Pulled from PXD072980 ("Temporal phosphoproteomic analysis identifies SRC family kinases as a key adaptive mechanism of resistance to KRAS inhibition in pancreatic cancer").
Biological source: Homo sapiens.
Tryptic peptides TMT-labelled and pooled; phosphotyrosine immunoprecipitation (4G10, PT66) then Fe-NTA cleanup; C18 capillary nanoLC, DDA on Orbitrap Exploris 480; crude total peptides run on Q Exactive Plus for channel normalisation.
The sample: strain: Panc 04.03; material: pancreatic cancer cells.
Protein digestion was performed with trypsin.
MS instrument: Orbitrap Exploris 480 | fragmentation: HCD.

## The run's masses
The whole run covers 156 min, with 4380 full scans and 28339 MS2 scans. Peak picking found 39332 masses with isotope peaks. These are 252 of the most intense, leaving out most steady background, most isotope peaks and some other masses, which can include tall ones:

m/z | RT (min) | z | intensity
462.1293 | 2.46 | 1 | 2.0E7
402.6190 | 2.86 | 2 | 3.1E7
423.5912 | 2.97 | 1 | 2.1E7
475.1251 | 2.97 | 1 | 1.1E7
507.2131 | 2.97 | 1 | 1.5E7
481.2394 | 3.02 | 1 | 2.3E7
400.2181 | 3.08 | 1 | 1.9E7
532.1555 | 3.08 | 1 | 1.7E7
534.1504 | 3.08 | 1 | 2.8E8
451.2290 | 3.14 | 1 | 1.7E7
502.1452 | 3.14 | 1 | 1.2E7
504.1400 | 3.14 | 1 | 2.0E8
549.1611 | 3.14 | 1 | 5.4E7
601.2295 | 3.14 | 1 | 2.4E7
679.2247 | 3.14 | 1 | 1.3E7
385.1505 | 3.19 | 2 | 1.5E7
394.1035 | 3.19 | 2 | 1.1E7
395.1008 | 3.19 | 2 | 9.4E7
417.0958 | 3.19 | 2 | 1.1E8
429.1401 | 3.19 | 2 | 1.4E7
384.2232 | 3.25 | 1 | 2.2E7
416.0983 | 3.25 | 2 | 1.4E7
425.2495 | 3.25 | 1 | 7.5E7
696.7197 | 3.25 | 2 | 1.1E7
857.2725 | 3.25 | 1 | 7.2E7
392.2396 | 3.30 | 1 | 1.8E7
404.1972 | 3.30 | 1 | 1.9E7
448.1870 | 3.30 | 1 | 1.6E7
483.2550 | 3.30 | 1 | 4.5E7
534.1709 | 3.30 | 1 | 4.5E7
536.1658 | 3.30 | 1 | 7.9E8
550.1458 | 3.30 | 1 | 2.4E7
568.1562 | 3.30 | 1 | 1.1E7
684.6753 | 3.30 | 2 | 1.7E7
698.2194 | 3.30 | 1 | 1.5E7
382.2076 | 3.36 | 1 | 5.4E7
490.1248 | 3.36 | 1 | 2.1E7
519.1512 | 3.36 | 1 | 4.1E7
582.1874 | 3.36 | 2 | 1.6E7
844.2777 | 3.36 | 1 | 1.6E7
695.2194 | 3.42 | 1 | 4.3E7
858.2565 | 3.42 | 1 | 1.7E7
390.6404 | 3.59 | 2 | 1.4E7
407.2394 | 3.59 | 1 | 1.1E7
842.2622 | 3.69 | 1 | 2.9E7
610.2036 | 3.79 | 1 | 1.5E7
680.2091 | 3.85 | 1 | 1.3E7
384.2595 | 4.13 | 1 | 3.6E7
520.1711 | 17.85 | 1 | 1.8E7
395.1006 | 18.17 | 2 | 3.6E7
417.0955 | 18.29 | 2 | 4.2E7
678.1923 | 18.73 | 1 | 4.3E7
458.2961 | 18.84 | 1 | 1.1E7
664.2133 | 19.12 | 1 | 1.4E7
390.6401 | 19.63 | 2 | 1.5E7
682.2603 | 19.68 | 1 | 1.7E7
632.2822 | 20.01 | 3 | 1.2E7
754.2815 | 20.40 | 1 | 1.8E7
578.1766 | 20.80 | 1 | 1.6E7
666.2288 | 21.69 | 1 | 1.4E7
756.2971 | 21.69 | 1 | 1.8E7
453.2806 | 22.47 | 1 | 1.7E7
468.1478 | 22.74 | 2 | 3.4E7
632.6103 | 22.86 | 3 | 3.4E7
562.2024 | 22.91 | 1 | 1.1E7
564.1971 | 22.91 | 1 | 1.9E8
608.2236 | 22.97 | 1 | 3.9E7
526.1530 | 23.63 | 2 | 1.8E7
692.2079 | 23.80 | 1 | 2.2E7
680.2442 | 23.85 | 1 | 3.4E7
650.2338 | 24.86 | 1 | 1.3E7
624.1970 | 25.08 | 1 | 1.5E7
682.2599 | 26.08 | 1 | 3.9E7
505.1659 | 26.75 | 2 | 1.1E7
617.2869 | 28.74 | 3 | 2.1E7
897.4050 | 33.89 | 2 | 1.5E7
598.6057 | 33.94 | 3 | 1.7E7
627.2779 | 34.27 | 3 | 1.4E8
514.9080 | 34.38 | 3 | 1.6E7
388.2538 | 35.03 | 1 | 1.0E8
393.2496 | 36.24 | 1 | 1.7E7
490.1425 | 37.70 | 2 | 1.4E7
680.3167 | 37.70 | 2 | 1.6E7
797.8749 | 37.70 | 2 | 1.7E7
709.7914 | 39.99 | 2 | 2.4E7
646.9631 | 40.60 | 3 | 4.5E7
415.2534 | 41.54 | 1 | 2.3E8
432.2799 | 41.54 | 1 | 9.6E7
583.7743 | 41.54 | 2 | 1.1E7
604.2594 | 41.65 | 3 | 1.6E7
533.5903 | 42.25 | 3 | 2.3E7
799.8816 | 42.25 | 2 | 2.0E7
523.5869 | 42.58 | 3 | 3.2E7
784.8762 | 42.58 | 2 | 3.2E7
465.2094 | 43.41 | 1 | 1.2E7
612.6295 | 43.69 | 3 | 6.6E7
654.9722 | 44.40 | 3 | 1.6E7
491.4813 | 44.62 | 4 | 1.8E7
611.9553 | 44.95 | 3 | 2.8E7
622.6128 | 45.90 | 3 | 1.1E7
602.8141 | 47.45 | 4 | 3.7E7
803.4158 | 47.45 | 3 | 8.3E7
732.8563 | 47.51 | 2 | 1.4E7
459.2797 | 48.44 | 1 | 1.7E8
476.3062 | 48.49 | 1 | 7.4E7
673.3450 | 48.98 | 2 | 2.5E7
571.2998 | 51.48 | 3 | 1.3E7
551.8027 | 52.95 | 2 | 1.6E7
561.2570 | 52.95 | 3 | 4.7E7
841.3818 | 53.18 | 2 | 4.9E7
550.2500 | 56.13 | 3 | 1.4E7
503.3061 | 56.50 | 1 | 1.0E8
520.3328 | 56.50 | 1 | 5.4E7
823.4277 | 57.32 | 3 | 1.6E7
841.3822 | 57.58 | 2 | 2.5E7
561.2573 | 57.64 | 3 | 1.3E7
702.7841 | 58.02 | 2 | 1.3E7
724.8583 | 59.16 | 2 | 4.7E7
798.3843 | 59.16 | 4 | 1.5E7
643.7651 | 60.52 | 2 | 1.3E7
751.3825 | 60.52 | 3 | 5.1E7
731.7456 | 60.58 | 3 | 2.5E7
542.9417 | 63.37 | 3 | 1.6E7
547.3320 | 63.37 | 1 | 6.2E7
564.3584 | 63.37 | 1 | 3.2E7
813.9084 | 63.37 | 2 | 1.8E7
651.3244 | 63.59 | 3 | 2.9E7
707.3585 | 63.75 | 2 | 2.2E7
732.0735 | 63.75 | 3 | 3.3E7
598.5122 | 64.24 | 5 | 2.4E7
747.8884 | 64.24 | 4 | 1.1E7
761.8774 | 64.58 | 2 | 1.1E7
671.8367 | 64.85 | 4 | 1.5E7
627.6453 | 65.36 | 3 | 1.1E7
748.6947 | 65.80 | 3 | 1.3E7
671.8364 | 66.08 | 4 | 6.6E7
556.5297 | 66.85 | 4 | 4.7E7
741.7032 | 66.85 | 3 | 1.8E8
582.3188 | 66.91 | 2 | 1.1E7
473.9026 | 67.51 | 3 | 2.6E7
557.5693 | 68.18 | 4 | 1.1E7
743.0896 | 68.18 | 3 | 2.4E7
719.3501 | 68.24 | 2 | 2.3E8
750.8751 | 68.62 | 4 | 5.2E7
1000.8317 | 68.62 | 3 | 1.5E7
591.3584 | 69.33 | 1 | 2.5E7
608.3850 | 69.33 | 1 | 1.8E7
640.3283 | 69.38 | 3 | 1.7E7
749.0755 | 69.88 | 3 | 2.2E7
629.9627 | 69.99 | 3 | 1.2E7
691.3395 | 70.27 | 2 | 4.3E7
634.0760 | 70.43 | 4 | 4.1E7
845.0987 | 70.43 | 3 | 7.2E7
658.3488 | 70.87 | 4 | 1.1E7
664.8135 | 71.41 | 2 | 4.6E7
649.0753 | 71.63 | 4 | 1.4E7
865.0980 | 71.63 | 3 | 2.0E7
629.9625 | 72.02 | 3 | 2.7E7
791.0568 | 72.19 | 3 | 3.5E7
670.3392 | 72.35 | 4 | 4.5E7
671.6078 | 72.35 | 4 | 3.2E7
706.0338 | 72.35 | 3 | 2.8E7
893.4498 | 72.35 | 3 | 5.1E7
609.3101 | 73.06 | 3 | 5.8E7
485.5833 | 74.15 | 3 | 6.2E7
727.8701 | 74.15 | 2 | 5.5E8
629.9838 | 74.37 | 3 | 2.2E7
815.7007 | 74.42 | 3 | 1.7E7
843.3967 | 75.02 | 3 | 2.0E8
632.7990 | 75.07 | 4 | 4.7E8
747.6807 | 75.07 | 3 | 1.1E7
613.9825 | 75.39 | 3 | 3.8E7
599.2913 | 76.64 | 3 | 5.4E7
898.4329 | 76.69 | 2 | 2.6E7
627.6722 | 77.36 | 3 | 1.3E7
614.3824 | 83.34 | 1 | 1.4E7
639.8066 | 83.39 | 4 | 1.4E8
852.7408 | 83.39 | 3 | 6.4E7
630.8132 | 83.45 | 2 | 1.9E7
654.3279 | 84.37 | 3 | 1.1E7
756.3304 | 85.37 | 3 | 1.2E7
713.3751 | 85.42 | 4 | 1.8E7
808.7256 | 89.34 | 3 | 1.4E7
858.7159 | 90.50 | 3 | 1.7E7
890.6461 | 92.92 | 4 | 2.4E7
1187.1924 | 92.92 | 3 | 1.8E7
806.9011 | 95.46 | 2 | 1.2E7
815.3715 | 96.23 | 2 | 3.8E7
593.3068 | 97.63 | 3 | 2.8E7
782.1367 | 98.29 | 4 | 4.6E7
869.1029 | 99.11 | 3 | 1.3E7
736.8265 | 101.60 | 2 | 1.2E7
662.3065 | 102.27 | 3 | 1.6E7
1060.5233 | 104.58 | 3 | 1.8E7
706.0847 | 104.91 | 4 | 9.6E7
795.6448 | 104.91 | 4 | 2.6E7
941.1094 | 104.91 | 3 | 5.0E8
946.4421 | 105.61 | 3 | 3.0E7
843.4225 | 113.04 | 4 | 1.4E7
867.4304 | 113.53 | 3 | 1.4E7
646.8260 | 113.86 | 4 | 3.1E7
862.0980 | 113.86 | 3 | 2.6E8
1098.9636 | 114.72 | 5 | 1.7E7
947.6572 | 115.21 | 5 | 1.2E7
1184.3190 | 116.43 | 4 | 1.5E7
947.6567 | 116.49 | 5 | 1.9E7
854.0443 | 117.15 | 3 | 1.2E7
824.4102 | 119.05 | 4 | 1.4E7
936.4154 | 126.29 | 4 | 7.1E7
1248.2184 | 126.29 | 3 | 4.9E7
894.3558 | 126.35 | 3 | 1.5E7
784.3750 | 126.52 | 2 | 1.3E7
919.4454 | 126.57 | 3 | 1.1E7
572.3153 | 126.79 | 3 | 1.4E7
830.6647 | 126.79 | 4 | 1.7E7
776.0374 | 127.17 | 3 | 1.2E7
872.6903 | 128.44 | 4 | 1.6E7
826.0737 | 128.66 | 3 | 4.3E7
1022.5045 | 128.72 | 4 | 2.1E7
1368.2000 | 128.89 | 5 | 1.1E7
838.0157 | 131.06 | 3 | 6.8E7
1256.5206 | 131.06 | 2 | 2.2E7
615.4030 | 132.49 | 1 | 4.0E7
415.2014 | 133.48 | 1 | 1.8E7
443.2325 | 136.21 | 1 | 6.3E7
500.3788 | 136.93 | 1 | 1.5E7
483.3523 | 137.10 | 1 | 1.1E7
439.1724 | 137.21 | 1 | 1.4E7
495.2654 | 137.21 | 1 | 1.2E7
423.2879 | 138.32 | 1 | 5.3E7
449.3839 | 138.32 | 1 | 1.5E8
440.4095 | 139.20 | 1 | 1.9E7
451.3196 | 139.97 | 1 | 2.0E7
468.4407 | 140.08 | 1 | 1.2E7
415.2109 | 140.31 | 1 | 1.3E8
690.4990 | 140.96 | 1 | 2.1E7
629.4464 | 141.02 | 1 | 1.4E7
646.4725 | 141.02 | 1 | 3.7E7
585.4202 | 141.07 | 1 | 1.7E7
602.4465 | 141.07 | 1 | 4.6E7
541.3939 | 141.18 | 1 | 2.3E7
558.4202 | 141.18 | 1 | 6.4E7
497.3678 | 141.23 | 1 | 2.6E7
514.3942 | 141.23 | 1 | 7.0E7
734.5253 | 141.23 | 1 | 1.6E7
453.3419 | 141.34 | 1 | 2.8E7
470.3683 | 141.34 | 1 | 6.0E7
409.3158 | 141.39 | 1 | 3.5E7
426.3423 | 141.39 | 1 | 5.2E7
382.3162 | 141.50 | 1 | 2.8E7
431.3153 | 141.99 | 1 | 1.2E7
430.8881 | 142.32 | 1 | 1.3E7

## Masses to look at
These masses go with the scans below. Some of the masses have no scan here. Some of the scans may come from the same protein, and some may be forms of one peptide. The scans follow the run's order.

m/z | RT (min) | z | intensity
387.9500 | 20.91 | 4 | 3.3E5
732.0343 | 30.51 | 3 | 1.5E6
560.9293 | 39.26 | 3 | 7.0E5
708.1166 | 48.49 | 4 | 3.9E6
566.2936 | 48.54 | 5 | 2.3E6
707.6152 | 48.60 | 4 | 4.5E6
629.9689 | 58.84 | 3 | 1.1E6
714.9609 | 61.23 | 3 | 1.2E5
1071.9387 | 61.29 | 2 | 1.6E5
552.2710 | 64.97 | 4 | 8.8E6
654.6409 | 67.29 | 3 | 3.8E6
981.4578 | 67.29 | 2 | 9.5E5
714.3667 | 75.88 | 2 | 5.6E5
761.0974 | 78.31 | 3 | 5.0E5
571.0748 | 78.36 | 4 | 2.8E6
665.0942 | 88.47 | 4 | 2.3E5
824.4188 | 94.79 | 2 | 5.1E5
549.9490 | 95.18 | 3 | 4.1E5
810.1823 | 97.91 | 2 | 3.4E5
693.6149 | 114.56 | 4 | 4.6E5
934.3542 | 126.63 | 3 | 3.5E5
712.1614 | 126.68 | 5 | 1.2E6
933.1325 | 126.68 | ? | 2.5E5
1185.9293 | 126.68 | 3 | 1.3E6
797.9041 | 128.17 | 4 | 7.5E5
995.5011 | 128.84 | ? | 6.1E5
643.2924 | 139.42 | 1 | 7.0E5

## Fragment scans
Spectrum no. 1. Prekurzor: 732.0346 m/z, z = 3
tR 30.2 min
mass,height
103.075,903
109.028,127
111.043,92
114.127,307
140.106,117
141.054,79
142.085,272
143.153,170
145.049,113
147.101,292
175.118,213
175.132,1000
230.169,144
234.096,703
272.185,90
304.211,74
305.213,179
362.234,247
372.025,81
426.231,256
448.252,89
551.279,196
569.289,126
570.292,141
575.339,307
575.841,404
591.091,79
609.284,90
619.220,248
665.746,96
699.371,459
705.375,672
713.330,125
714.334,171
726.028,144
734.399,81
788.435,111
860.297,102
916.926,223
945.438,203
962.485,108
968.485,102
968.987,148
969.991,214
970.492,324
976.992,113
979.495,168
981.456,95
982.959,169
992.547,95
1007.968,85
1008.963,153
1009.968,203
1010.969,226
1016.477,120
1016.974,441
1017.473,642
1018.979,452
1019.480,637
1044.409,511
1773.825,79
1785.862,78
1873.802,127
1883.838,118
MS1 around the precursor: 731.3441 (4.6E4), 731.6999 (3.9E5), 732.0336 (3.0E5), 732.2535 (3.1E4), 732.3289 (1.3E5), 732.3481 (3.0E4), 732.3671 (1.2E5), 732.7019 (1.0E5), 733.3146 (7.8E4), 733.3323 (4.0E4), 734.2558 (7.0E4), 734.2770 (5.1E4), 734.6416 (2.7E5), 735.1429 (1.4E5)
Call: [TMTpro]-GPEEK[TMTpro]PAQESNY[Phospho]R selected as M+1 (unlikely)
Annotation:
175.118,y(1)
619.220,y(4)
1044.409,y(8)
362.234,b(1)
575.339,b(5)(2+)
305.213,tag ion
575.841,b(5)(2+) iso1

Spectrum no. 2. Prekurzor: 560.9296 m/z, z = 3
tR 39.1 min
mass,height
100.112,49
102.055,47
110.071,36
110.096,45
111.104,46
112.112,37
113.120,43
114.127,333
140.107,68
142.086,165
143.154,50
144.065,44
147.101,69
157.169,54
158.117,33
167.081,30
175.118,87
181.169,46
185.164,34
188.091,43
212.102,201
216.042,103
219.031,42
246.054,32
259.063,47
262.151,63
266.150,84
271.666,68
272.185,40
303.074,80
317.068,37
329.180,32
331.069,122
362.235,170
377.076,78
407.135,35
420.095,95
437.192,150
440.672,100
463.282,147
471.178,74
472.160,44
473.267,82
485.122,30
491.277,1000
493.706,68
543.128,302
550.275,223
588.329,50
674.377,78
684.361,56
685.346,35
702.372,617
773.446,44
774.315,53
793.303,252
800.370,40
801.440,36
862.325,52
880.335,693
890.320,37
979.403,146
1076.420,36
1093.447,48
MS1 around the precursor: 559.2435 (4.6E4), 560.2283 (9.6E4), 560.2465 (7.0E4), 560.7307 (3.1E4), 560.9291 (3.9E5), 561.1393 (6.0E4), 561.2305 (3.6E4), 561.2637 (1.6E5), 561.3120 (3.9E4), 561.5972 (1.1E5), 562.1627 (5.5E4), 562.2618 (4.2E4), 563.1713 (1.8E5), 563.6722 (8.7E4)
Call: unknown

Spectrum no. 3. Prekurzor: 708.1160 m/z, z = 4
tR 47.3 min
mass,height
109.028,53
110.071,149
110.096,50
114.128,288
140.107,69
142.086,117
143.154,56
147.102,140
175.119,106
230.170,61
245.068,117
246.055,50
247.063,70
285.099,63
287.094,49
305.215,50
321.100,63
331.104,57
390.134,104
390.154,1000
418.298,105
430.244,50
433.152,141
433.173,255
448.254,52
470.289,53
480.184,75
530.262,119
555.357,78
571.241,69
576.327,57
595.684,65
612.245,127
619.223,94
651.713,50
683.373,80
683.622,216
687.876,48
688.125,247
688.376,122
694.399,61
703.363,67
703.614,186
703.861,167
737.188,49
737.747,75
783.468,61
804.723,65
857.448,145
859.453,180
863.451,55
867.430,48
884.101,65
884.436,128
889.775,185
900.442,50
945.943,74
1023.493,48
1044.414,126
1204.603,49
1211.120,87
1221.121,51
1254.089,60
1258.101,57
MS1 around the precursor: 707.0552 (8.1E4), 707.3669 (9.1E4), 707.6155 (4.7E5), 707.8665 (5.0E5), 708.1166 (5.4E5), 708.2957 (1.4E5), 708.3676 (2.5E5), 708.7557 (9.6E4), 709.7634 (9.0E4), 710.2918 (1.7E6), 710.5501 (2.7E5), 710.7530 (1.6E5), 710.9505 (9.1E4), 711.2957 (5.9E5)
Call: [TMTpro]-IHIDRGPEEK[TMTpro]PAQESNY[Phospho]R selected as M+2 (probable)
Annotation:
175.119,y(1)
619.223,y(4)
1044.414,y(8)
418.298,b(1)
555.357,b(2)
783.468,b(4)
470.289,b(5)(2+)
703.363,precursor-NH3(4+)
110.071,immonium H
305.215,tag ion
703.614,precursor-NH3(4+) iso1
703.861,precursor-NH3(4+) iso2

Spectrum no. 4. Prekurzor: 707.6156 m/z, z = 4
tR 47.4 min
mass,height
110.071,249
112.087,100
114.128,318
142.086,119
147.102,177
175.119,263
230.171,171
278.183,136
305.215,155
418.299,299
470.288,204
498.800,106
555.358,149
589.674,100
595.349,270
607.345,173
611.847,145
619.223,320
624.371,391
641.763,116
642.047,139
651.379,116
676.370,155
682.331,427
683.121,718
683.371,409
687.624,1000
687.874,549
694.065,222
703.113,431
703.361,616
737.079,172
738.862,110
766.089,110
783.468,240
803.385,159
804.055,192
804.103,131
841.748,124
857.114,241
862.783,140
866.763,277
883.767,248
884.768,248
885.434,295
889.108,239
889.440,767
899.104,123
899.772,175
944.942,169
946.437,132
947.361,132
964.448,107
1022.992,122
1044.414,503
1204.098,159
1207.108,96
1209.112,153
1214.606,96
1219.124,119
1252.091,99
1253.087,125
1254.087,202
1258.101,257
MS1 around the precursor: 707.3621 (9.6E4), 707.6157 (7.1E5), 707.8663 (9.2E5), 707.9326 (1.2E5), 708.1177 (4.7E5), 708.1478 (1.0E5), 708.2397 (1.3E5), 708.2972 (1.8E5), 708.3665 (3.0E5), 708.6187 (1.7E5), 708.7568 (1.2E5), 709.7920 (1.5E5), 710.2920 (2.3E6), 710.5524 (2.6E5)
Call: [TMTpro]-IHIDRGPEEK[TMTpro]PAQESNY[Phospho]R (confident)
Annotation:
175.119,y(1)
619.223,y(4)
947.361,y(7)
1044.414,y(8)
738.862,y(9)(2+)
803.385,y(10)(2+)
944.942,y(13)(2+)
1022.992,y(14)(2+)
682.331,y(14)(3+)
804.055,y(17)(3+)
418.299,b(1)
555.358,b(2)
278.183,b(2)(2+)
783.468,b(4)
470.288,b(5)(2+)
498.800,b(6)(2+)
611.847,b(8)(2+)
676.370,b(9)(2+)
595.349,b(10)(3+)
651.379,b(12)(3+)
694.065,b(13)(3+)
737.079,b(14)(3+)
766.089,b(15)(3+)
804.103,b(16)(3+)
683.121,precursor-H3PO4(4+)
703.113,precursor-H2O(4+)
703.361,precursor-NH3(4+)
110.071,immonium H
112.087,immonium R-NH3
305.215,tag ion
683.371,precursor-H3PO4(4+) iso1

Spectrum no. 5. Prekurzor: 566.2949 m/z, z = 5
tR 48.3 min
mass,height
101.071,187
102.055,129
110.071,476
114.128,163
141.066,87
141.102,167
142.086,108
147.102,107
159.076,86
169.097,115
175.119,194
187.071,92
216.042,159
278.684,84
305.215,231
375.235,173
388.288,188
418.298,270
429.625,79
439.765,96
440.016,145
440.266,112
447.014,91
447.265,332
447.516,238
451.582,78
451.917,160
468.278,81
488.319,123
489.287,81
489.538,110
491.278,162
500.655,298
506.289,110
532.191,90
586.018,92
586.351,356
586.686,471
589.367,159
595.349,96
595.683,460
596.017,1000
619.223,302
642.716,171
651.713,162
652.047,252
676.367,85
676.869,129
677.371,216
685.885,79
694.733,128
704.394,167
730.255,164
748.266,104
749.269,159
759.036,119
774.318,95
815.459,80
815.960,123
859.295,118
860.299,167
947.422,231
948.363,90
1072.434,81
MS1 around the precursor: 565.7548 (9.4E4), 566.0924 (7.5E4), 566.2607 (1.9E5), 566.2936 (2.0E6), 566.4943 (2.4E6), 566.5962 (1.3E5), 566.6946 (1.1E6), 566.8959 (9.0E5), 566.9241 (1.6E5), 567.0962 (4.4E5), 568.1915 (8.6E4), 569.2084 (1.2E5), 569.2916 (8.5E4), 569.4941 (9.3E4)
Same neutral mass as scan 4, at another charge. Recurring here: scan 4's b(1), b(9)(2+), b(10)(3+), y(1) and y(4).
Call: [TMTpro]-IHIDRGPEEK[TMTpro]PAQESNY[Phospho]R (probable)
Annotation:
175.119,y(1)
532.191,y(3)
619.223,y(4)
748.266,y(5)
418.298,b(1)
676.367,b(9)(2+)
595.349,b(10)(3+)
730.255,y(5)-H2O
859.295,y(6)-NH3
101.071,immonium Q
102.055,immonium E
110.071,immonium H
216.042,immonium Y(ph)
305.215,tag ion
676.869,b(9)(2+) iso1

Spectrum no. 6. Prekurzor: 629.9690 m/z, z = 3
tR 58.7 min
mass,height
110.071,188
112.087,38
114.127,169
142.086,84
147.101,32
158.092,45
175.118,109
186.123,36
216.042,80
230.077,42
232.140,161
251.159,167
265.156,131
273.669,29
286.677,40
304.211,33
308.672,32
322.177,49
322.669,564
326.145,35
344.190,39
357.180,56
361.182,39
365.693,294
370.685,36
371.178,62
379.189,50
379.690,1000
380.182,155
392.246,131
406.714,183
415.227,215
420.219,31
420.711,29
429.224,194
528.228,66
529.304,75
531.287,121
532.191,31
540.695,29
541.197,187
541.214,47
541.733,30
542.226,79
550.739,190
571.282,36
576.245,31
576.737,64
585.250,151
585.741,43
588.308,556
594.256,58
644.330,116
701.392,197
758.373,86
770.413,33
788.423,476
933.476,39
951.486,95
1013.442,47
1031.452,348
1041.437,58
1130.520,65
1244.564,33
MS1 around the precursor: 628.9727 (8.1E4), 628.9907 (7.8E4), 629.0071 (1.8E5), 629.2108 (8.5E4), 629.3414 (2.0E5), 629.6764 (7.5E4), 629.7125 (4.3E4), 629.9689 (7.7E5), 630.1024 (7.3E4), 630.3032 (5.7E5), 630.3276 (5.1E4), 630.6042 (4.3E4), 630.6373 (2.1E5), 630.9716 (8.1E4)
Call: [TMTpro]-SHDNVY[Phospho]SLGGLEGR (confident)
Annotation:
175.118,y(1)
232.140,y(2)
361.182,y(3)
531.287,y(5)
588.308,y(6)
701.392,y(7)
788.423,y(8)
1031.452,y(9)
1130.520,y(10)
1244.564,y(11)
392.246,b(1)
529.304,b(2)
265.156,b(2)(2+)
644.330,b(3)
322.669,b(3)(2+)
758.373,b(4)
379.690,b(4)(2+)
429.224,b(5)(2+)
550.739,b(6)(2+)
594.256,b(7)(2+)
158.092,y(1)-NH3
571.282,y(6)-NH3
770.413,y(8)-H2O
1013.442,y(9)-H2O
370.685,b(4)-H2O(2+)
371.178,b(4)-NH3(2+)
420.219,b(5)-H2O(2+)
420.711,b(5)-NH3(2+)
541.733,b(6)-H2O(2+)
542.226,b(6)-NH3(2+)
585.250,b(7)-H2O(2+)
585.741,b(7)-NH3(2+)
230.077,internal-DN
110.071,immonium H
112.087,immonium R-NH3
216.042,immonium Y(ph)

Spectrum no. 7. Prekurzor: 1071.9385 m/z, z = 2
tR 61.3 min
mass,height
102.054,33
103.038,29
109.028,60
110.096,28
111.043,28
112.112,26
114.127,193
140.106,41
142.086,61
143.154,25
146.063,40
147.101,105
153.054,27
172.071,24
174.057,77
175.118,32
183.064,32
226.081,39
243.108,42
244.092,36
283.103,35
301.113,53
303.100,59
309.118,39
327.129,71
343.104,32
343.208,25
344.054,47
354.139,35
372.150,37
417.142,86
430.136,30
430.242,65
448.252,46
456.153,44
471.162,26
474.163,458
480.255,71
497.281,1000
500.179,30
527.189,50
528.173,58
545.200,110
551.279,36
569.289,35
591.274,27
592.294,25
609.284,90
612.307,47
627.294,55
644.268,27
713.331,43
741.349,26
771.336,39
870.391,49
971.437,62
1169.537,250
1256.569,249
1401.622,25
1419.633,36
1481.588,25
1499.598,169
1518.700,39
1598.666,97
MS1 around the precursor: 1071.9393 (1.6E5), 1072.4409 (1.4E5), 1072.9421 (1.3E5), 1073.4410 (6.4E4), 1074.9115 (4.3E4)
Call: [Acetyl]-MENGAVY[Phospho]SPTTEEDPGPAR (confident)
Annotation:
175.118,y(1)
343.208,y(3)
497.281,y(5)
612.307,y(6)
741.349,y(7)
870.391,y(8)
971.437,y(9)
1169.537,y(11)
1256.569,y(12)
1499.598,y(13)
1598.666,y(14)
174.057,b(1)
303.100,b(2)
417.142,b(3)
474.163,b(4)
545.200,b(5)
644.268,b(6)
480.255,y(5)-NH3
1481.588,y(13)-H2O
456.153,b(4)-H2O
527.189,b(5)-H2O
528.173,b(5)-NH3
146.063,a(1)
172.071,internal-NG
226.081,internal-EN-H2O
243.108,internal-NGA
244.092,internal-EN
283.103,internal-ENG-H2O
301.113,internal-ENG
343.104,internal-VY[Phospho]
372.150,internal-ENGA
430.136,internal-VY[Phospho]S
471.162,internal-GAVY[Phospho]
102.054,immonium E

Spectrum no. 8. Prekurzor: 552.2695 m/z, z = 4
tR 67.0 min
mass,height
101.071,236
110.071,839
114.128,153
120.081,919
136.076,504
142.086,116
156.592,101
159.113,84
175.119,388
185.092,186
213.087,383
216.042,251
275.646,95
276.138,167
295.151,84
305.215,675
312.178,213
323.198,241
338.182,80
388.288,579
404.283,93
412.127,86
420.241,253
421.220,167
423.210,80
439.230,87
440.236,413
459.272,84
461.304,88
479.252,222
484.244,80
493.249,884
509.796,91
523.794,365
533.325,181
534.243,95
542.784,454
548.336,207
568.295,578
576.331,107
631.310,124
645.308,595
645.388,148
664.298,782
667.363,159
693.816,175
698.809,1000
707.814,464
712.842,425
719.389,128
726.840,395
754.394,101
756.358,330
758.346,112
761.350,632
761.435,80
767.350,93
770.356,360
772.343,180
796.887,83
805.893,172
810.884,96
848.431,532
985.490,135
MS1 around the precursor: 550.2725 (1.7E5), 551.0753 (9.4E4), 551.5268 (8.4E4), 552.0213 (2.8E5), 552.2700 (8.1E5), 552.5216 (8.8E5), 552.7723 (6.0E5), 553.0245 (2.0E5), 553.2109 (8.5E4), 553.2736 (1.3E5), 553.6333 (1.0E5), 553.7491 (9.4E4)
Call: [TMTpro]-DILDREY[Phospho]YSVQQHR (probable); or [TMTpro]-DILDREYY[Phospho]SVQQHR (unlikely)
Annotation (first sequence):
175.119,y(1)
312.178,y(2)
156.592,y(2)(2+)
440.236,y(3)
568.295,y(4)
667.363,y(5)
754.394,y(6)
420.241,b(1)
533.325,b(2)
761.435,b(4)
459.272,b(5)(2+)
523.794,b(6)(2+)
645.308,b(7)(2+)
726.840,b(8)(2+)
770.356,b(9)(2+)
295.151,y(2)-NH3
423.210,y(3)-NH3
276.138,y(4)-NH3(2+)
761.350,b(9)-H2O(2+)
810.884,b(10)-H2O(2+)
493.249,internal-VQQH
101.071,immonium Q
110.071,immonium H
136.076,immonium Y
216.042,immonium Y(ph)
305.215,tag ion

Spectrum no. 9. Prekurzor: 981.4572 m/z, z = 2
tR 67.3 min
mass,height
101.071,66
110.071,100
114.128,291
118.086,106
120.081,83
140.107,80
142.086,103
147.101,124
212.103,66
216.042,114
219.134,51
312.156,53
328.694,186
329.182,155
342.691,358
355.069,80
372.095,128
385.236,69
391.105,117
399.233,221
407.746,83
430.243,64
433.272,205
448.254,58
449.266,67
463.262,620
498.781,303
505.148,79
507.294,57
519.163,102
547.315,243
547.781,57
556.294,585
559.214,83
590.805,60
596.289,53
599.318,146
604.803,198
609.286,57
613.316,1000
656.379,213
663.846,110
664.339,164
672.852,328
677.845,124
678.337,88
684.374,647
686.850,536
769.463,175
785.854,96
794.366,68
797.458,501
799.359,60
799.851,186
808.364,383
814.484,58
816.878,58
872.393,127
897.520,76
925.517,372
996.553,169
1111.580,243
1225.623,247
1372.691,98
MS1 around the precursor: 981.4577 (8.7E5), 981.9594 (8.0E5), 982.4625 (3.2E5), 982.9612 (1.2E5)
Call: [TMTpro]-QNHLQADNFY[Phospho]QTV (confident)
Annotation:
118.086,y(1)
219.134,y(2)
433.272,b(1)
547.315,b(2)
684.374,b(3)
797.458,b(4)
925.517,b(5)
996.553,b(6)
498.781,b(6)(2+)
1111.580,b(7)
556.294,b(7)(2+)
1225.623,b(8)
613.316,b(8)(2+)
1372.691,b(9)
686.850,b(9)(2+)
808.364,b(10)(2+)
872.393,b(11)(2+)
329.182,y(3)-H2O
547.781,b(7)-NH3(2+)
604.803,b(8)-NH3(2+)
677.845,b(9)-H2O(2+)
678.337,b(9)-NH3(2+)
799.359,b(10)-H2O(2+)
799.851,b(10)-NH3(2+)
656.379,a(3)
769.463,a(4)
897.520,a(5)
372.095,internal-Y[Phospho]Q
391.105,internal-FY[Phospho]
505.148,internal-NFY[Phospho]
519.163,internal-FY[Phospho]Q
101.071,immonium Q
110.071,immonium H
120.081,immonium F
216.042,immonium Y(ph)

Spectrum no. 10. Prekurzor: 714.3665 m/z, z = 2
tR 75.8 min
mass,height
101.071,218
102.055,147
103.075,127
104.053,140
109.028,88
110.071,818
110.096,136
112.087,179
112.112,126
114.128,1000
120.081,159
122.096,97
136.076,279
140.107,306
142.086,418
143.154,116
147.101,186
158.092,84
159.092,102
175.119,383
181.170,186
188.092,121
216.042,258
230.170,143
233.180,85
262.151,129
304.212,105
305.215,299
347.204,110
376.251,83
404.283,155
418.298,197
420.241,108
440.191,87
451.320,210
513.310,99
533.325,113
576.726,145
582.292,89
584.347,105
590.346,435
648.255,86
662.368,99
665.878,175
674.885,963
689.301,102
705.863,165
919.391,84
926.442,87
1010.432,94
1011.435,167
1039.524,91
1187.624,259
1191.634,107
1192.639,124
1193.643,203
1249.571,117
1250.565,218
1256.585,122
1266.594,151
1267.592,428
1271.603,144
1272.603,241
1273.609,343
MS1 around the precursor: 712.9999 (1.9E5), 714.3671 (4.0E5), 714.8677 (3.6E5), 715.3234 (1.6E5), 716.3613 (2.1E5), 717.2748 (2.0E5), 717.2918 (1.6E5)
Call: [TMTpro]-LY[Phospho]TYIQSR (likely); or [TMTpro]-LYTY[Phospho]IQSR (unlikely)
Annotation (first sequence):
175.119,y(1)
262.151,y(2)
1010.432,y(7)
418.298,b(1)
158.092,y(1)-NH3
705.863,precursor-NH3(2+)
101.071,immonium Q
112.087,immonium R-NH3
136.076,immonium Y
216.042,immonium Y(ph)
305.215,tag ion

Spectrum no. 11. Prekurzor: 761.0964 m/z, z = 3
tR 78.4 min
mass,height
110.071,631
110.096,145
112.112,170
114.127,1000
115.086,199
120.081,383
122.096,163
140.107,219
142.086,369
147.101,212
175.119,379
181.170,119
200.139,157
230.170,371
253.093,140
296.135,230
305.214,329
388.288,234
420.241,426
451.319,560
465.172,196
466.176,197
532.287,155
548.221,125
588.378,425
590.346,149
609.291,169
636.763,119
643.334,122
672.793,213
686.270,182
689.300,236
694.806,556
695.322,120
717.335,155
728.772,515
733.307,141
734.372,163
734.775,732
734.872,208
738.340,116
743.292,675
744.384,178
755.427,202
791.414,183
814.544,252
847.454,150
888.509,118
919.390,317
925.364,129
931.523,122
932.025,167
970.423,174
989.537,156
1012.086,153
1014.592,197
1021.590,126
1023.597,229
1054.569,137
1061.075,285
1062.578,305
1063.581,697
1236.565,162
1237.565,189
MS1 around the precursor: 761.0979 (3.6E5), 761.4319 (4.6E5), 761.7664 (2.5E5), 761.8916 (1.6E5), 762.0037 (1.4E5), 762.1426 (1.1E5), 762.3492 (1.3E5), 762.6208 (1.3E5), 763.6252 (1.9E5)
Call: [TMTpro]-DSGLY[Phospho]K[TMTpro]DLLHK[TMTpro] (probable)
Annotation:
451.319,y(1)
588.378,y(2)
814.544,y(4)
931.523,y(10)(2+)
420.241,b(1)
734.372,b(7)(2+)
847.454,b(9)(2+)
755.427,precursor-NH3(3+)
110.071,immonium H
305.214,tag ion
734.872,b(7)(2+) iso1
932.025,y(10)(2+) iso1

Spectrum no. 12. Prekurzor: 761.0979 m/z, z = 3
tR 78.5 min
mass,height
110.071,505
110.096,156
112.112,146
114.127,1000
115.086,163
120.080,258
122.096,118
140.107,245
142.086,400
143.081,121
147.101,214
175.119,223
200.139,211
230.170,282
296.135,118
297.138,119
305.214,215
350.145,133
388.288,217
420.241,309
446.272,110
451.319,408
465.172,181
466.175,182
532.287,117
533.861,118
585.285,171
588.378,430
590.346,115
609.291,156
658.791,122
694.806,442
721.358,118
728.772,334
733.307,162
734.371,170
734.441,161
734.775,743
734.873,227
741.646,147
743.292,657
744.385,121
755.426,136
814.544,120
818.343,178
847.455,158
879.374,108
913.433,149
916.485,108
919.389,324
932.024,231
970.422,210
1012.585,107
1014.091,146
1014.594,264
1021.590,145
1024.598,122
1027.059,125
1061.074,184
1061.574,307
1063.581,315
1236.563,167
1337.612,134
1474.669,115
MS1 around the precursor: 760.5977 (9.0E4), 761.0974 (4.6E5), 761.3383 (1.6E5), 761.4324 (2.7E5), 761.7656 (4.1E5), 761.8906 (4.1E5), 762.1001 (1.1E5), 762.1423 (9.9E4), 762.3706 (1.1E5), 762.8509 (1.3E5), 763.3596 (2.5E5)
The same precursor as scan 11 and at about the same time. The peaks in common include that scan's b(1), b(7)(2+), b(9)(2+), y(1), y(2) and y(4).
Call: [TMTpro]-DSGLY[Phospho]K[TMTpro]DLLHK[TMTpro] (probable)
Annotation:
451.319,y(1)
588.378,y(2)
814.544,y(4)
420.241,b(1)
734.371,b(7)(2+)
847.455,b(9)(2+)
755.426,precursor-NH3(3+)
110.071,immonium H
305.214,tag ion
734.873,b(7)(2+) iso1

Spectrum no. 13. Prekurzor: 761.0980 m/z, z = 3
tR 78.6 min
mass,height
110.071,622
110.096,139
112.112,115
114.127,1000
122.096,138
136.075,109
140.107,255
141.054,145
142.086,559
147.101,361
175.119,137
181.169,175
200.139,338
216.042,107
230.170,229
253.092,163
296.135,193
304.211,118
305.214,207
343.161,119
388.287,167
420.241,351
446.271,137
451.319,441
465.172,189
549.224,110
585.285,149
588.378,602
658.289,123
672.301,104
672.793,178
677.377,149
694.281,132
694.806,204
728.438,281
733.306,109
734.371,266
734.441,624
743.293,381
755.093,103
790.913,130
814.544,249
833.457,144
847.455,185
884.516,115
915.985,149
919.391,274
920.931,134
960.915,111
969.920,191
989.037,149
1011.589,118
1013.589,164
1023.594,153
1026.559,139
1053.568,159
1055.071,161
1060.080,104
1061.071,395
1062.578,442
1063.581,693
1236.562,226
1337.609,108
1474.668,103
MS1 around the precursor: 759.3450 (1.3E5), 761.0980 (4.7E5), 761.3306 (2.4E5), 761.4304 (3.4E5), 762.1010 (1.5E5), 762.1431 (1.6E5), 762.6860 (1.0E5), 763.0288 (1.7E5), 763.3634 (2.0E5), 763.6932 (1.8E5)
Same precursor as scan 12 and at about the same time. Shared peaks include that scan's b(1), b(7)(2+), b(9)(2+), y(1), y(2) and y(4).
Call: [TMTpro]-DSGLY[Phospho]K[TMTpro]DLLHK[TMTpro] (confident)
Annotation:
451.319,y(1)
588.378,y(2)
814.544,y(4)
420.241,b(1)
677.377,b(4)
734.371,b(7)(2+)
790.913,b(8)(2+)
847.455,b(9)(2+)
915.985,b(10)(2+)
728.438,precursor-H3PO4(3+)
755.093,precursor-H2O(3+)
110.071,immonium H
136.075,immonium Y
216.042,immonium Y(ph)
305.214,tag ion

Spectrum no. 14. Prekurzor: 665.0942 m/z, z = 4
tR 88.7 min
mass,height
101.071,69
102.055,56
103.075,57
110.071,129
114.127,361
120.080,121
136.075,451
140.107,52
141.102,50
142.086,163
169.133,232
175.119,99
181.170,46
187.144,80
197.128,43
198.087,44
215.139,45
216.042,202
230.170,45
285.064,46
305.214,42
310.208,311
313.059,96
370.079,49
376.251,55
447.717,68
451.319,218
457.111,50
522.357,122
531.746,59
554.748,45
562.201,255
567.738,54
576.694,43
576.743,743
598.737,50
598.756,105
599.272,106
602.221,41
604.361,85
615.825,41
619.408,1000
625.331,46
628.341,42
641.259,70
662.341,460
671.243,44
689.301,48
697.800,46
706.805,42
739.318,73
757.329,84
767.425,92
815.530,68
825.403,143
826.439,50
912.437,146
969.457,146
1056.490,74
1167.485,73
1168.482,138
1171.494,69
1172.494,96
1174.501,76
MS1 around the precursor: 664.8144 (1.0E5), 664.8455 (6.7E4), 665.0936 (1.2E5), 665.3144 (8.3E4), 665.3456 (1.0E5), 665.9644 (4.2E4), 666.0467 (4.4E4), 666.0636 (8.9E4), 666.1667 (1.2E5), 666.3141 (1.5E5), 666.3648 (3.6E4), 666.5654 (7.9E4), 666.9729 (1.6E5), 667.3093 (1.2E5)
Call: [TMTpro]-ANGDYSGSY[Phospho]LTLSQPVPAK[TMTpro] selected as M+1 (confident)
Annotation:
451.319,y(1)
522.357,y(2)
619.408,y(3)
310.208,y(3)(2+)
815.530,y(5)
376.251,b(1)
662.341,b(4)
825.403,b(5)
912.437,b(6)
969.457,b(7)
1056.490,b(8)
101.071,immonium Q
136.075,immonium Y
216.042,immonium Y(ph)
305.214,tag ion

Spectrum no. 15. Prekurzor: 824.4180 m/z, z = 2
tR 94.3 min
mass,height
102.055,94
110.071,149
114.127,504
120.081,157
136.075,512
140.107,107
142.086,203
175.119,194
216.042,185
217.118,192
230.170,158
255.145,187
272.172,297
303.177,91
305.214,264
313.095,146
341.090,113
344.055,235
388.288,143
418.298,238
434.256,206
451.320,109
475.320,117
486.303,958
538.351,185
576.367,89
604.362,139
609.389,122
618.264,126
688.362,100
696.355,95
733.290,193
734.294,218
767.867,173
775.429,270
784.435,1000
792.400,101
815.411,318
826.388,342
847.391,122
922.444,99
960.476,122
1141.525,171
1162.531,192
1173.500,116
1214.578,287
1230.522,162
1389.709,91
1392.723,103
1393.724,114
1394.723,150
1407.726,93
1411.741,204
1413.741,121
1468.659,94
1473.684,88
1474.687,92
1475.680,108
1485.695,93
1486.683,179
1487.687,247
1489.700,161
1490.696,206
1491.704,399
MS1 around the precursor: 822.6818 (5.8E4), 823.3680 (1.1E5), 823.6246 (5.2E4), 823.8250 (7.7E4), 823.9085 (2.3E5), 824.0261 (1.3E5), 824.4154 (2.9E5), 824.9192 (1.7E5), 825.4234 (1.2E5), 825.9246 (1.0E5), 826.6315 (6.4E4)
Call: [TMTpro]-EGLY[Phospho]LSDTLPR (confident)
Annotation:
175.119,y(1)
272.172,y(2)
486.303,y(4)
688.362,y(6)
1214.578,y(10)
434.256,b(1)
604.362,b(3)
847.391,b(4)
960.476,b(5)
1162.531,b(7)
255.145,y(2)-NH3
576.367,a(3)
775.429,precursor-H3PO4(2+)
815.411,precursor-H2O(2+)
102.055,immonium E
136.075,immonium Y
216.042,immonium Y(ph)
305.214,tag ion

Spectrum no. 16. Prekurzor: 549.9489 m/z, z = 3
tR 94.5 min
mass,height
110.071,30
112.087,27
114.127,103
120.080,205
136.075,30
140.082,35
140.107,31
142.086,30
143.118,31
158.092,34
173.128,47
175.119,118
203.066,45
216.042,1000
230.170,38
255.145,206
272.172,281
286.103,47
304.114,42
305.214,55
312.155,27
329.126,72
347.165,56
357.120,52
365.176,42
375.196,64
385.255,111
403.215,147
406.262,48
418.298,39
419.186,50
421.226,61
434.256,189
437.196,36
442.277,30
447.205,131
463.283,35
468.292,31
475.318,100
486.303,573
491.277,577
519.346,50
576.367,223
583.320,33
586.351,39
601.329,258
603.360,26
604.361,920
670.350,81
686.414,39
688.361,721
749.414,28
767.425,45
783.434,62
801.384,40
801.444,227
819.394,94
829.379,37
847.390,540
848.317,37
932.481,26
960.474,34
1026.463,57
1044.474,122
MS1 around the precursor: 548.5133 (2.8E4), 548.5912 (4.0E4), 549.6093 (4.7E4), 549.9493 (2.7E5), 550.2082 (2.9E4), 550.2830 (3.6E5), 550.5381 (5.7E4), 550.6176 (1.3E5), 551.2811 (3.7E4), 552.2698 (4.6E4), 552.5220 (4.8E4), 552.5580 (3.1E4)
Same neutral mass as scan 15, in a different charge state and at about the same time. Shared peaks include that scan's b(1), b(3), b(4), b(5), y(1), y(2), y(4) and y(6).
Call: [TMTpro]-EGLY[Phospho]LSDTLPR (confident)
Annotation:
175.119,y(1)
272.172,y(2)
385.255,y(3)
486.303,y(4)
601.329,y(5)
688.361,y(6)
801.444,y(7)
1044.474,y(8)
434.256,b(1)
491.277,b(2)
604.361,b(3)
847.390,b(4)
960.474,b(5)
158.092,y(1)-NH3
255.145,y(2)-NH3
468.292,y(4)-H2O
583.320,y(5)-H2O
670.350,y(6)-H2O
783.434,y(7)-H2O
1026.463,y(8)-H2O
586.351,b(3)-H2O
829.379,b(4)-H2O
406.262,a(1)
463.283,a(2)
576.367,a(3)
819.394,a(4)
932.481,a(5)
203.066,internal-SD
286.103,internal-SDT-H2O
304.114,internal-SDT
329.126,internal-LY[Phospho]-CO
357.120,internal-LY[Phospho]
112.087,immonium R-NH3
136.075,immonium Y
216.042,immonium Y(ph)
305.214,tag ion

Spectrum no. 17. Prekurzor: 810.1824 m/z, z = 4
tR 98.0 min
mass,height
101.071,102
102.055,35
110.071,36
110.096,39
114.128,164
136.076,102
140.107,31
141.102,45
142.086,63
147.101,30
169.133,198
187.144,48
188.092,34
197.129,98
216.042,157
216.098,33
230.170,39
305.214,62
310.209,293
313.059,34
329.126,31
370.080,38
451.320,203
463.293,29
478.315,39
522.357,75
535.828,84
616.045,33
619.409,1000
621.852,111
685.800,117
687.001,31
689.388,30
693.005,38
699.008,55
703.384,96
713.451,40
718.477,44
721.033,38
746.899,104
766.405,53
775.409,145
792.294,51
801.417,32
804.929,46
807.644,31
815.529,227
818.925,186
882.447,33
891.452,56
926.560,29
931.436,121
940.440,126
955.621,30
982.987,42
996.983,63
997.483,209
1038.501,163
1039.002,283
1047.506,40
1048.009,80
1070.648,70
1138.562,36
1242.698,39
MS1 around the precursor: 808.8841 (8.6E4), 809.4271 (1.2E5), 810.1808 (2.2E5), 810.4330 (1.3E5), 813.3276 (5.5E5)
Call: [TMTpro]-FK[TMTpro]AN[Deamidated]GDYSGSYLTLS[Phospho]QPVPAK[TMTpro] selected as M+1 (probable)
Annotation:
451.320,y(1)
522.357,y(2)
619.409,y(3)
310.209,y(3)(2+)
718.477,y(4)
815.529,y(5)
955.621,b(3)
478.315,b(3)(2+)
1070.648,b(4)
535.828,b(4)(2+)
1242.698,b(6)
621.852,b(6)(2+)
703.384,b(7)(2+)
746.899,b(8)(2+)
775.409,b(9)(2+)
818.925,b(10)(2+)
926.560,y(6)-NH3
766.405,b(9)-H2O(2+)
891.452,b(11)-H2O(2+)
1138.562,b(15)-H2O(2+)
169.133,internal-PV-CO
197.129,internal-PV
101.071,immonium Q
136.076,immonium Y
305.214,tag ion

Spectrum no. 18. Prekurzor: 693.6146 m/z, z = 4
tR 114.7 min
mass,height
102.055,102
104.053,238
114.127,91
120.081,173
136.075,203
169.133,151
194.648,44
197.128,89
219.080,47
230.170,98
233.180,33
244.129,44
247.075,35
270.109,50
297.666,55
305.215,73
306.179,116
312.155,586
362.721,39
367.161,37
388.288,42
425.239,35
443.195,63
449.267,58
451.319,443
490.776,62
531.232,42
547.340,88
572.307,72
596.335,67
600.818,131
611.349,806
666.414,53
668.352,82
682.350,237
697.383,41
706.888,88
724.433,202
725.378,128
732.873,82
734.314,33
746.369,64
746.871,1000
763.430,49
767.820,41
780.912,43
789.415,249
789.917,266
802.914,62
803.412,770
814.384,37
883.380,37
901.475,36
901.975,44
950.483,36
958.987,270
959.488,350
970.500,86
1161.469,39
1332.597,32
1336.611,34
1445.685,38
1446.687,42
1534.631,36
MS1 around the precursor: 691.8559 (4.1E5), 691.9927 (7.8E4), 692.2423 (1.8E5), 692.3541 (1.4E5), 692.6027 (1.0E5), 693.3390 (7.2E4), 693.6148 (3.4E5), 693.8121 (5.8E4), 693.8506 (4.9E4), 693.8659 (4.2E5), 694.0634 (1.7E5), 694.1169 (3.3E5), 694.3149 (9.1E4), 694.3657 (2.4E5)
Call: [TMTpro]-Y[Phospho]K[TMTpro]YGYEIPVDMLC[Carbamidomethyl]K[TMTpro] (probable); or [TMTpro]-YK[TMTpro]Y[Phospho]GYEIPVDMLC[Carbamidomethyl]K[TMTpro] (unlikely)
Annotation (first sequence):
451.319,y(1)
611.349,y(2)
306.179,y(2)(2+)
724.433,y(3)
362.721,y(3)(2+)
970.500,y(5)
490.776,b(2)(2+)
572.307,b(3)(2+)
600.818,b(4)(2+)
682.350,b(5)(2+)
746.871,b(6)(2+)
803.412,b(7)(2+)
901.475,b(9)(2+)
958.987,b(10)(2+)
297.666,y(2)-NH3(2+)
169.133,internal-PV-CO
197.128,internal-PV
219.080,internal-DM-CO
247.075,internal-DM
312.155,internal-PVD
425.239,internal-IPVD
443.195,internal-PVDM
102.055,immonium E
104.053,immonium M
136.075,immonium Y
305.215,tag ion
901.975,b(9)(2+) iso1
959.488,b(10)(2+) iso1

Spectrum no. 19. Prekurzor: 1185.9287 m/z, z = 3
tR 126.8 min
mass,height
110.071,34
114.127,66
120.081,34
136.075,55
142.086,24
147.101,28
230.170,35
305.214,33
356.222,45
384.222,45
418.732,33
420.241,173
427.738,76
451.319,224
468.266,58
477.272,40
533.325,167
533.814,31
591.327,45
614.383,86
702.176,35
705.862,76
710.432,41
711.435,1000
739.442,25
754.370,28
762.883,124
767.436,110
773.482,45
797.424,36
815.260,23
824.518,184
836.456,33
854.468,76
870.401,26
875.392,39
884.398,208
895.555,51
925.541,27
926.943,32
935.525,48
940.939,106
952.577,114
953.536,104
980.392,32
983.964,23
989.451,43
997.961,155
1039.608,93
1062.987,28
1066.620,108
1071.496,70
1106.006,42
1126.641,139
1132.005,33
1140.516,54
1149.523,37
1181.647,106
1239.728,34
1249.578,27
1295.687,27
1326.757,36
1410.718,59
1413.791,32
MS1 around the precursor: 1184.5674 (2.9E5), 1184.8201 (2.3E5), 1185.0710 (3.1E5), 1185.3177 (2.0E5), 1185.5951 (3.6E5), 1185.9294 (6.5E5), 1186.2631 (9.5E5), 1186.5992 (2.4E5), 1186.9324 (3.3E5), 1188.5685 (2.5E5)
Call: [TMTpro]-DLPHSVIDNDNY[Phospho]LNFSSLSSGALPYK[TMTpro] selected as M+1 (confident)
Annotation:
451.319,y(1)
614.383,y(2)
711.435,y(3)
356.222,y(3)(2+)
824.518,y(4)
895.555,y(5)
952.577,y(6)
1039.608,y(7)
1126.641,y(8)
1239.728,y(9)
1326.757,y(10)
1413.791,y(11)
420.241,b(1)
533.325,b(2)
767.436,b(4)
384.222,b(4)(2+)
854.468,b(5)
427.738,b(5)(2+)
953.536,b(6)
477.272,b(6)(2+)
1066.620,b(7)
533.814,b(7)(2+)
1181.647,b(8)
591.327,b(8)(2+)
1295.687,b(9)
1410.718,b(10)
705.862,b(10)(2+)
762.883,b(11)(2+)
884.398,b(12)(2+)
940.939,b(13)(2+)
997.961,b(14)(2+)
1071.496,b(15)(2+)
836.456,b(5)-H2O
418.732,b(5)-H2O(2+)
935.525,b(6)-H2O
468.266,b(6)-H2O(2+)
754.370,b(11)-NH3(2+)
875.392,b(12)-H2O(2+)
989.451,b(14)-NH3(2+)
1062.987,b(15)-NH3(2+)
1106.006,b(16)-H2O(2+)
1149.523,b(17)-H2O(2+)
1249.578,b(19)-H2O(2+)
739.442,a(4)
925.541,a(6)
110.071,immonium H
120.081,immonium F
136.075,immonium Y
305.214,tag ion

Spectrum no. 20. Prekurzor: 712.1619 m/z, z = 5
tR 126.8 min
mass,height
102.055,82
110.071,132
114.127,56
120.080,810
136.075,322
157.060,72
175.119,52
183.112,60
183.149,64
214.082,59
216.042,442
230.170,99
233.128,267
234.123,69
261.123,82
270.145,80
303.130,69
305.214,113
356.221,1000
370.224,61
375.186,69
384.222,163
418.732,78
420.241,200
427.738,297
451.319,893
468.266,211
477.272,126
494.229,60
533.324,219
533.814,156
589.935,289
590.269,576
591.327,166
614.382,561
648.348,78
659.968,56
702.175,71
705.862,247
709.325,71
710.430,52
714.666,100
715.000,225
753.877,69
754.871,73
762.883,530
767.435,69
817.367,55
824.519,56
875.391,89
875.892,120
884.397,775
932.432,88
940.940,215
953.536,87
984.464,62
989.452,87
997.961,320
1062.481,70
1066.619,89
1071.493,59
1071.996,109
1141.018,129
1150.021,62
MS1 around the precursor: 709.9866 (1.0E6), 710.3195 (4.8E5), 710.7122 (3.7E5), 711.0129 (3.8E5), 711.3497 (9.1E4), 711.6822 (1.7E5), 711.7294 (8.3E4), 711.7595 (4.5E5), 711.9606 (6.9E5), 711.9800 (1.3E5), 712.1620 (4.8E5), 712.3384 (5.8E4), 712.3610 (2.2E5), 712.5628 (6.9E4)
Call: [TMTpro]-DLPHSVIDNDNY[Phospho]LNFSSLSSGALPYK[TMTpro] selected as M+2 (confident)
Annotation:
451.319,y(1)
614.382,y(2)
356.221,y(3)(2+)
824.519,y(4)
420.241,b(1)
533.324,b(2)
767.435,b(4)
384.222,b(4)(2+)
427.738,b(5)(2+)
953.536,b(6)
477.272,b(6)(2+)
1066.619,b(7)
533.814,b(7)(2+)
591.327,b(8)(2+)
648.348,b(9)(2+)
705.862,b(10)(2+)
762.883,b(11)(2+)
884.397,b(12)(2+)
940.940,b(13)(2+)
997.961,b(14)(2+)
1071.493,b(15)(2+)
418.732,b(5)-H2O(2+)
468.266,b(6)-H2O(2+)
753.877,b(11)-H2O(2+)
875.391,b(12)-H2O(2+)
875.892,b(12)-NH3(2+)
932.432,b(13)-NH3(2+)
989.452,b(14)-NH3(2+)
1062.481,b(15)-H2O(2+)
1150.021,b(17)-NH3(2+)
233.128,internal-PY-CO
261.123,internal-PY
303.130,internal-SSGA
375.186,internal-SSLS
110.071,immonium H
120.080,immonium F
136.075,immonium Y
216.042,immonium Y(ph)
305.214,tag ion
1071.996,b(15)(2+) iso1

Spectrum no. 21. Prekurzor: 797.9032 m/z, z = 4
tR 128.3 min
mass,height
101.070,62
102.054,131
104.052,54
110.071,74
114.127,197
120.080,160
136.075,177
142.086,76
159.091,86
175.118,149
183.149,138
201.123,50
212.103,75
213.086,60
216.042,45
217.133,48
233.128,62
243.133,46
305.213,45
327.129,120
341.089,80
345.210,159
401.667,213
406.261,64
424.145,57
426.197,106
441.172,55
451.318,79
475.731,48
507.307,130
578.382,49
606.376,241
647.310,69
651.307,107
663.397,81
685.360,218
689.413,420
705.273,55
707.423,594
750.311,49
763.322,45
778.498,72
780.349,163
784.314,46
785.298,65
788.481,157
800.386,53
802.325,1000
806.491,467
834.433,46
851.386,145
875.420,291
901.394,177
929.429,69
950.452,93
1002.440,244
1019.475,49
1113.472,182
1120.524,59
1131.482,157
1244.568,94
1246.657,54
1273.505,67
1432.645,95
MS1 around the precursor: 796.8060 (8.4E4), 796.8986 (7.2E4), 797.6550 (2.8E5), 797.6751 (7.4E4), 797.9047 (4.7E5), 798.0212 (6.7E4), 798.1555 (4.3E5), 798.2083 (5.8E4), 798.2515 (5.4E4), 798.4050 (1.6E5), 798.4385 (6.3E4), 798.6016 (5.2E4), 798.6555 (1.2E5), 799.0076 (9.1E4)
Call: [TMTpro]-TTVTVPNDGGPIEAVSTIETVPY[Phospho]WTR selected as M+1 (probable)
Annotation:
175.118,y(1)
705.273,y(4)
802.325,y(5)
401.667,y(5)(2+)
901.394,y(6)
1002.440,y(7)
1131.482,y(8)
1244.568,y(9)
1432.645,y(11)
406.261,b(1)
507.307,b(2)
606.376,b(3)
707.423,b(4)
806.491,b(5)
1246.657,b(10)
784.314,y(5)-H2O
785.298,y(5)-NH3
1113.472,y(8)-H2O
1019.475,y(18)-H2O(2+)
689.413,b(4)-H2O
788.481,b(5)-H2O
578.382,a(3)
778.498,a(5)
201.123,internal-TV
212.103,internal-PN
243.133,internal-IE
327.129,internal-PND
341.089,internal-PY[Phospho]
426.197,internal-VPND
441.172,internal-PNDGG
102.054,immonium E
136.075,immonium Y
159.091,immonium W
216.042,immonium Y(ph)
305.213,tag ion

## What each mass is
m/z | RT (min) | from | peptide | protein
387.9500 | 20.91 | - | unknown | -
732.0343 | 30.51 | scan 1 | [TMTpro]-GPEEK[TMTpro]PAQESNY[Phospho]R selected as M+1 (only a guess) | SLC20A2, if the peptide is right
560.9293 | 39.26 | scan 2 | unknown | -
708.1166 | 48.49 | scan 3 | [TMTpro]-IHIDRGPEEK[TMTpro]PAQESNY[Phospho]R selected as M+2 | SLC20A2
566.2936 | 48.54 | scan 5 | [TMTpro]-IHIDRGPEEK[TMTpro]PAQESNY[Phospho]R | SLC20A2
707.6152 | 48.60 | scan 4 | [TMTpro]-IHIDRGPEEK[TMTpro]PAQESNY[Phospho]R | SLC20A2
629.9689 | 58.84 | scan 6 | [TMTpro]-SHDNVY[Phospho]SLGGLEGR | PHLDB2
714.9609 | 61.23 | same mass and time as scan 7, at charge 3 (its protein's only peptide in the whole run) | [Acetyl]-MENGAVY[Phospho]SPTTEEDPGPAR | CMTM6 (rests on one peptide)
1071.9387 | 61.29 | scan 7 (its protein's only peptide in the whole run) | [Acetyl]-MENGAVY[Phospho]SPTTEEDPGPAR | CMTM6 (rests on one peptide)
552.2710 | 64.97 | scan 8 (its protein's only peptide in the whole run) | [TMTpro]-DILDREY[Phospho]YSVQQHR (site uncertain) | MST1R (rests on one peptide)
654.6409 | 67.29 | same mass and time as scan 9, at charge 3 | [TMTpro]-QNHLQADNFY[Phospho]QTV | CRIM1
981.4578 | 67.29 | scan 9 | [TMTpro]-QNHLQADNFY[Phospho]QTV | CRIM1
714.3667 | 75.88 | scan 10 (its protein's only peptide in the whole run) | [TMTpro]-LY[Phospho]TYIQSR (site uncertain) | DYRK3 (rests on one peptide)
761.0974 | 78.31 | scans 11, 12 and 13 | [TMTpro]-DSGLY[Phospho]K[TMTpro]DLLHK[TMTpro] | SLC20A2
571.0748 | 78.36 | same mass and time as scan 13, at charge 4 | [TMTpro]-DSGLY[Phospho]K[TMTpro]DLLHK[TMTpro] | SLC20A2
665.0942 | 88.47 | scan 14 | [TMTpro]-ANGDYSGSY[Phospho]LTLSQPVPAK[TMTpro] selected as M+1 | PHLDB2
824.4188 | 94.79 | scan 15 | [TMTpro]-EGLY[Phospho]LSDTLPR | PHLDB2
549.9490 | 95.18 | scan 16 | [TMTpro]-EGLY[Phospho]LSDTLPR | PHLDB2
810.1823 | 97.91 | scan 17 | [TMTpro]-FK[TMTpro]AN[Deamidated]GDYSGSYLTLS[Phospho]QPVPAK[TMTpro] selected as M+1 | PHLDB2
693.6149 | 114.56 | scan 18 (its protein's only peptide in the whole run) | [TMTpro]-Y[Phospho]K[TMTpro]YGYEIPVDMLC[Carbamidomethyl]K[TMTpro] (site uncertain) | PSMA6 (rests on one peptide)
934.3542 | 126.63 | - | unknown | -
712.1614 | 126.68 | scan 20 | [TMTpro]-DLPHSVIDNDNY[Phospho]LNFSSLSSGALPYK[TMTpro] selected as M+2 | PHLDB2
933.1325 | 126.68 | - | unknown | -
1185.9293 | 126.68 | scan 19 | [TMTpro]-DLPHSVIDNDNY[Phospho]LNFSSLSSGALPYK[TMTpro] selected as M+1 | PHLDB2
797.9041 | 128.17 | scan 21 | [TMTpro]-TTVTVPNDGGPIEAVSTIETVPY[Phospho]WTR selected as M+1 | -
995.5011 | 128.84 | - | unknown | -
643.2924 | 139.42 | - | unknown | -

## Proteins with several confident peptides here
- Scans 3, 4, 5, 11, 12 and 13: 2 peptides of Sodium-dependent phosphate transporter 2 (SLC20A2, Q08357). These scans cover residues 350-378 of its 652 residues. Scan 1 may belong here too.
- Scans 6, 14, 15, 16, 17, 19 and 20: 5 peptides of Pleckstrin homology-like domain family B member 2 (PHLDB2, Q86SQ0). These scans cover residues 49-69, 157-170, 290-315 and 891-901 of its 1253 residues.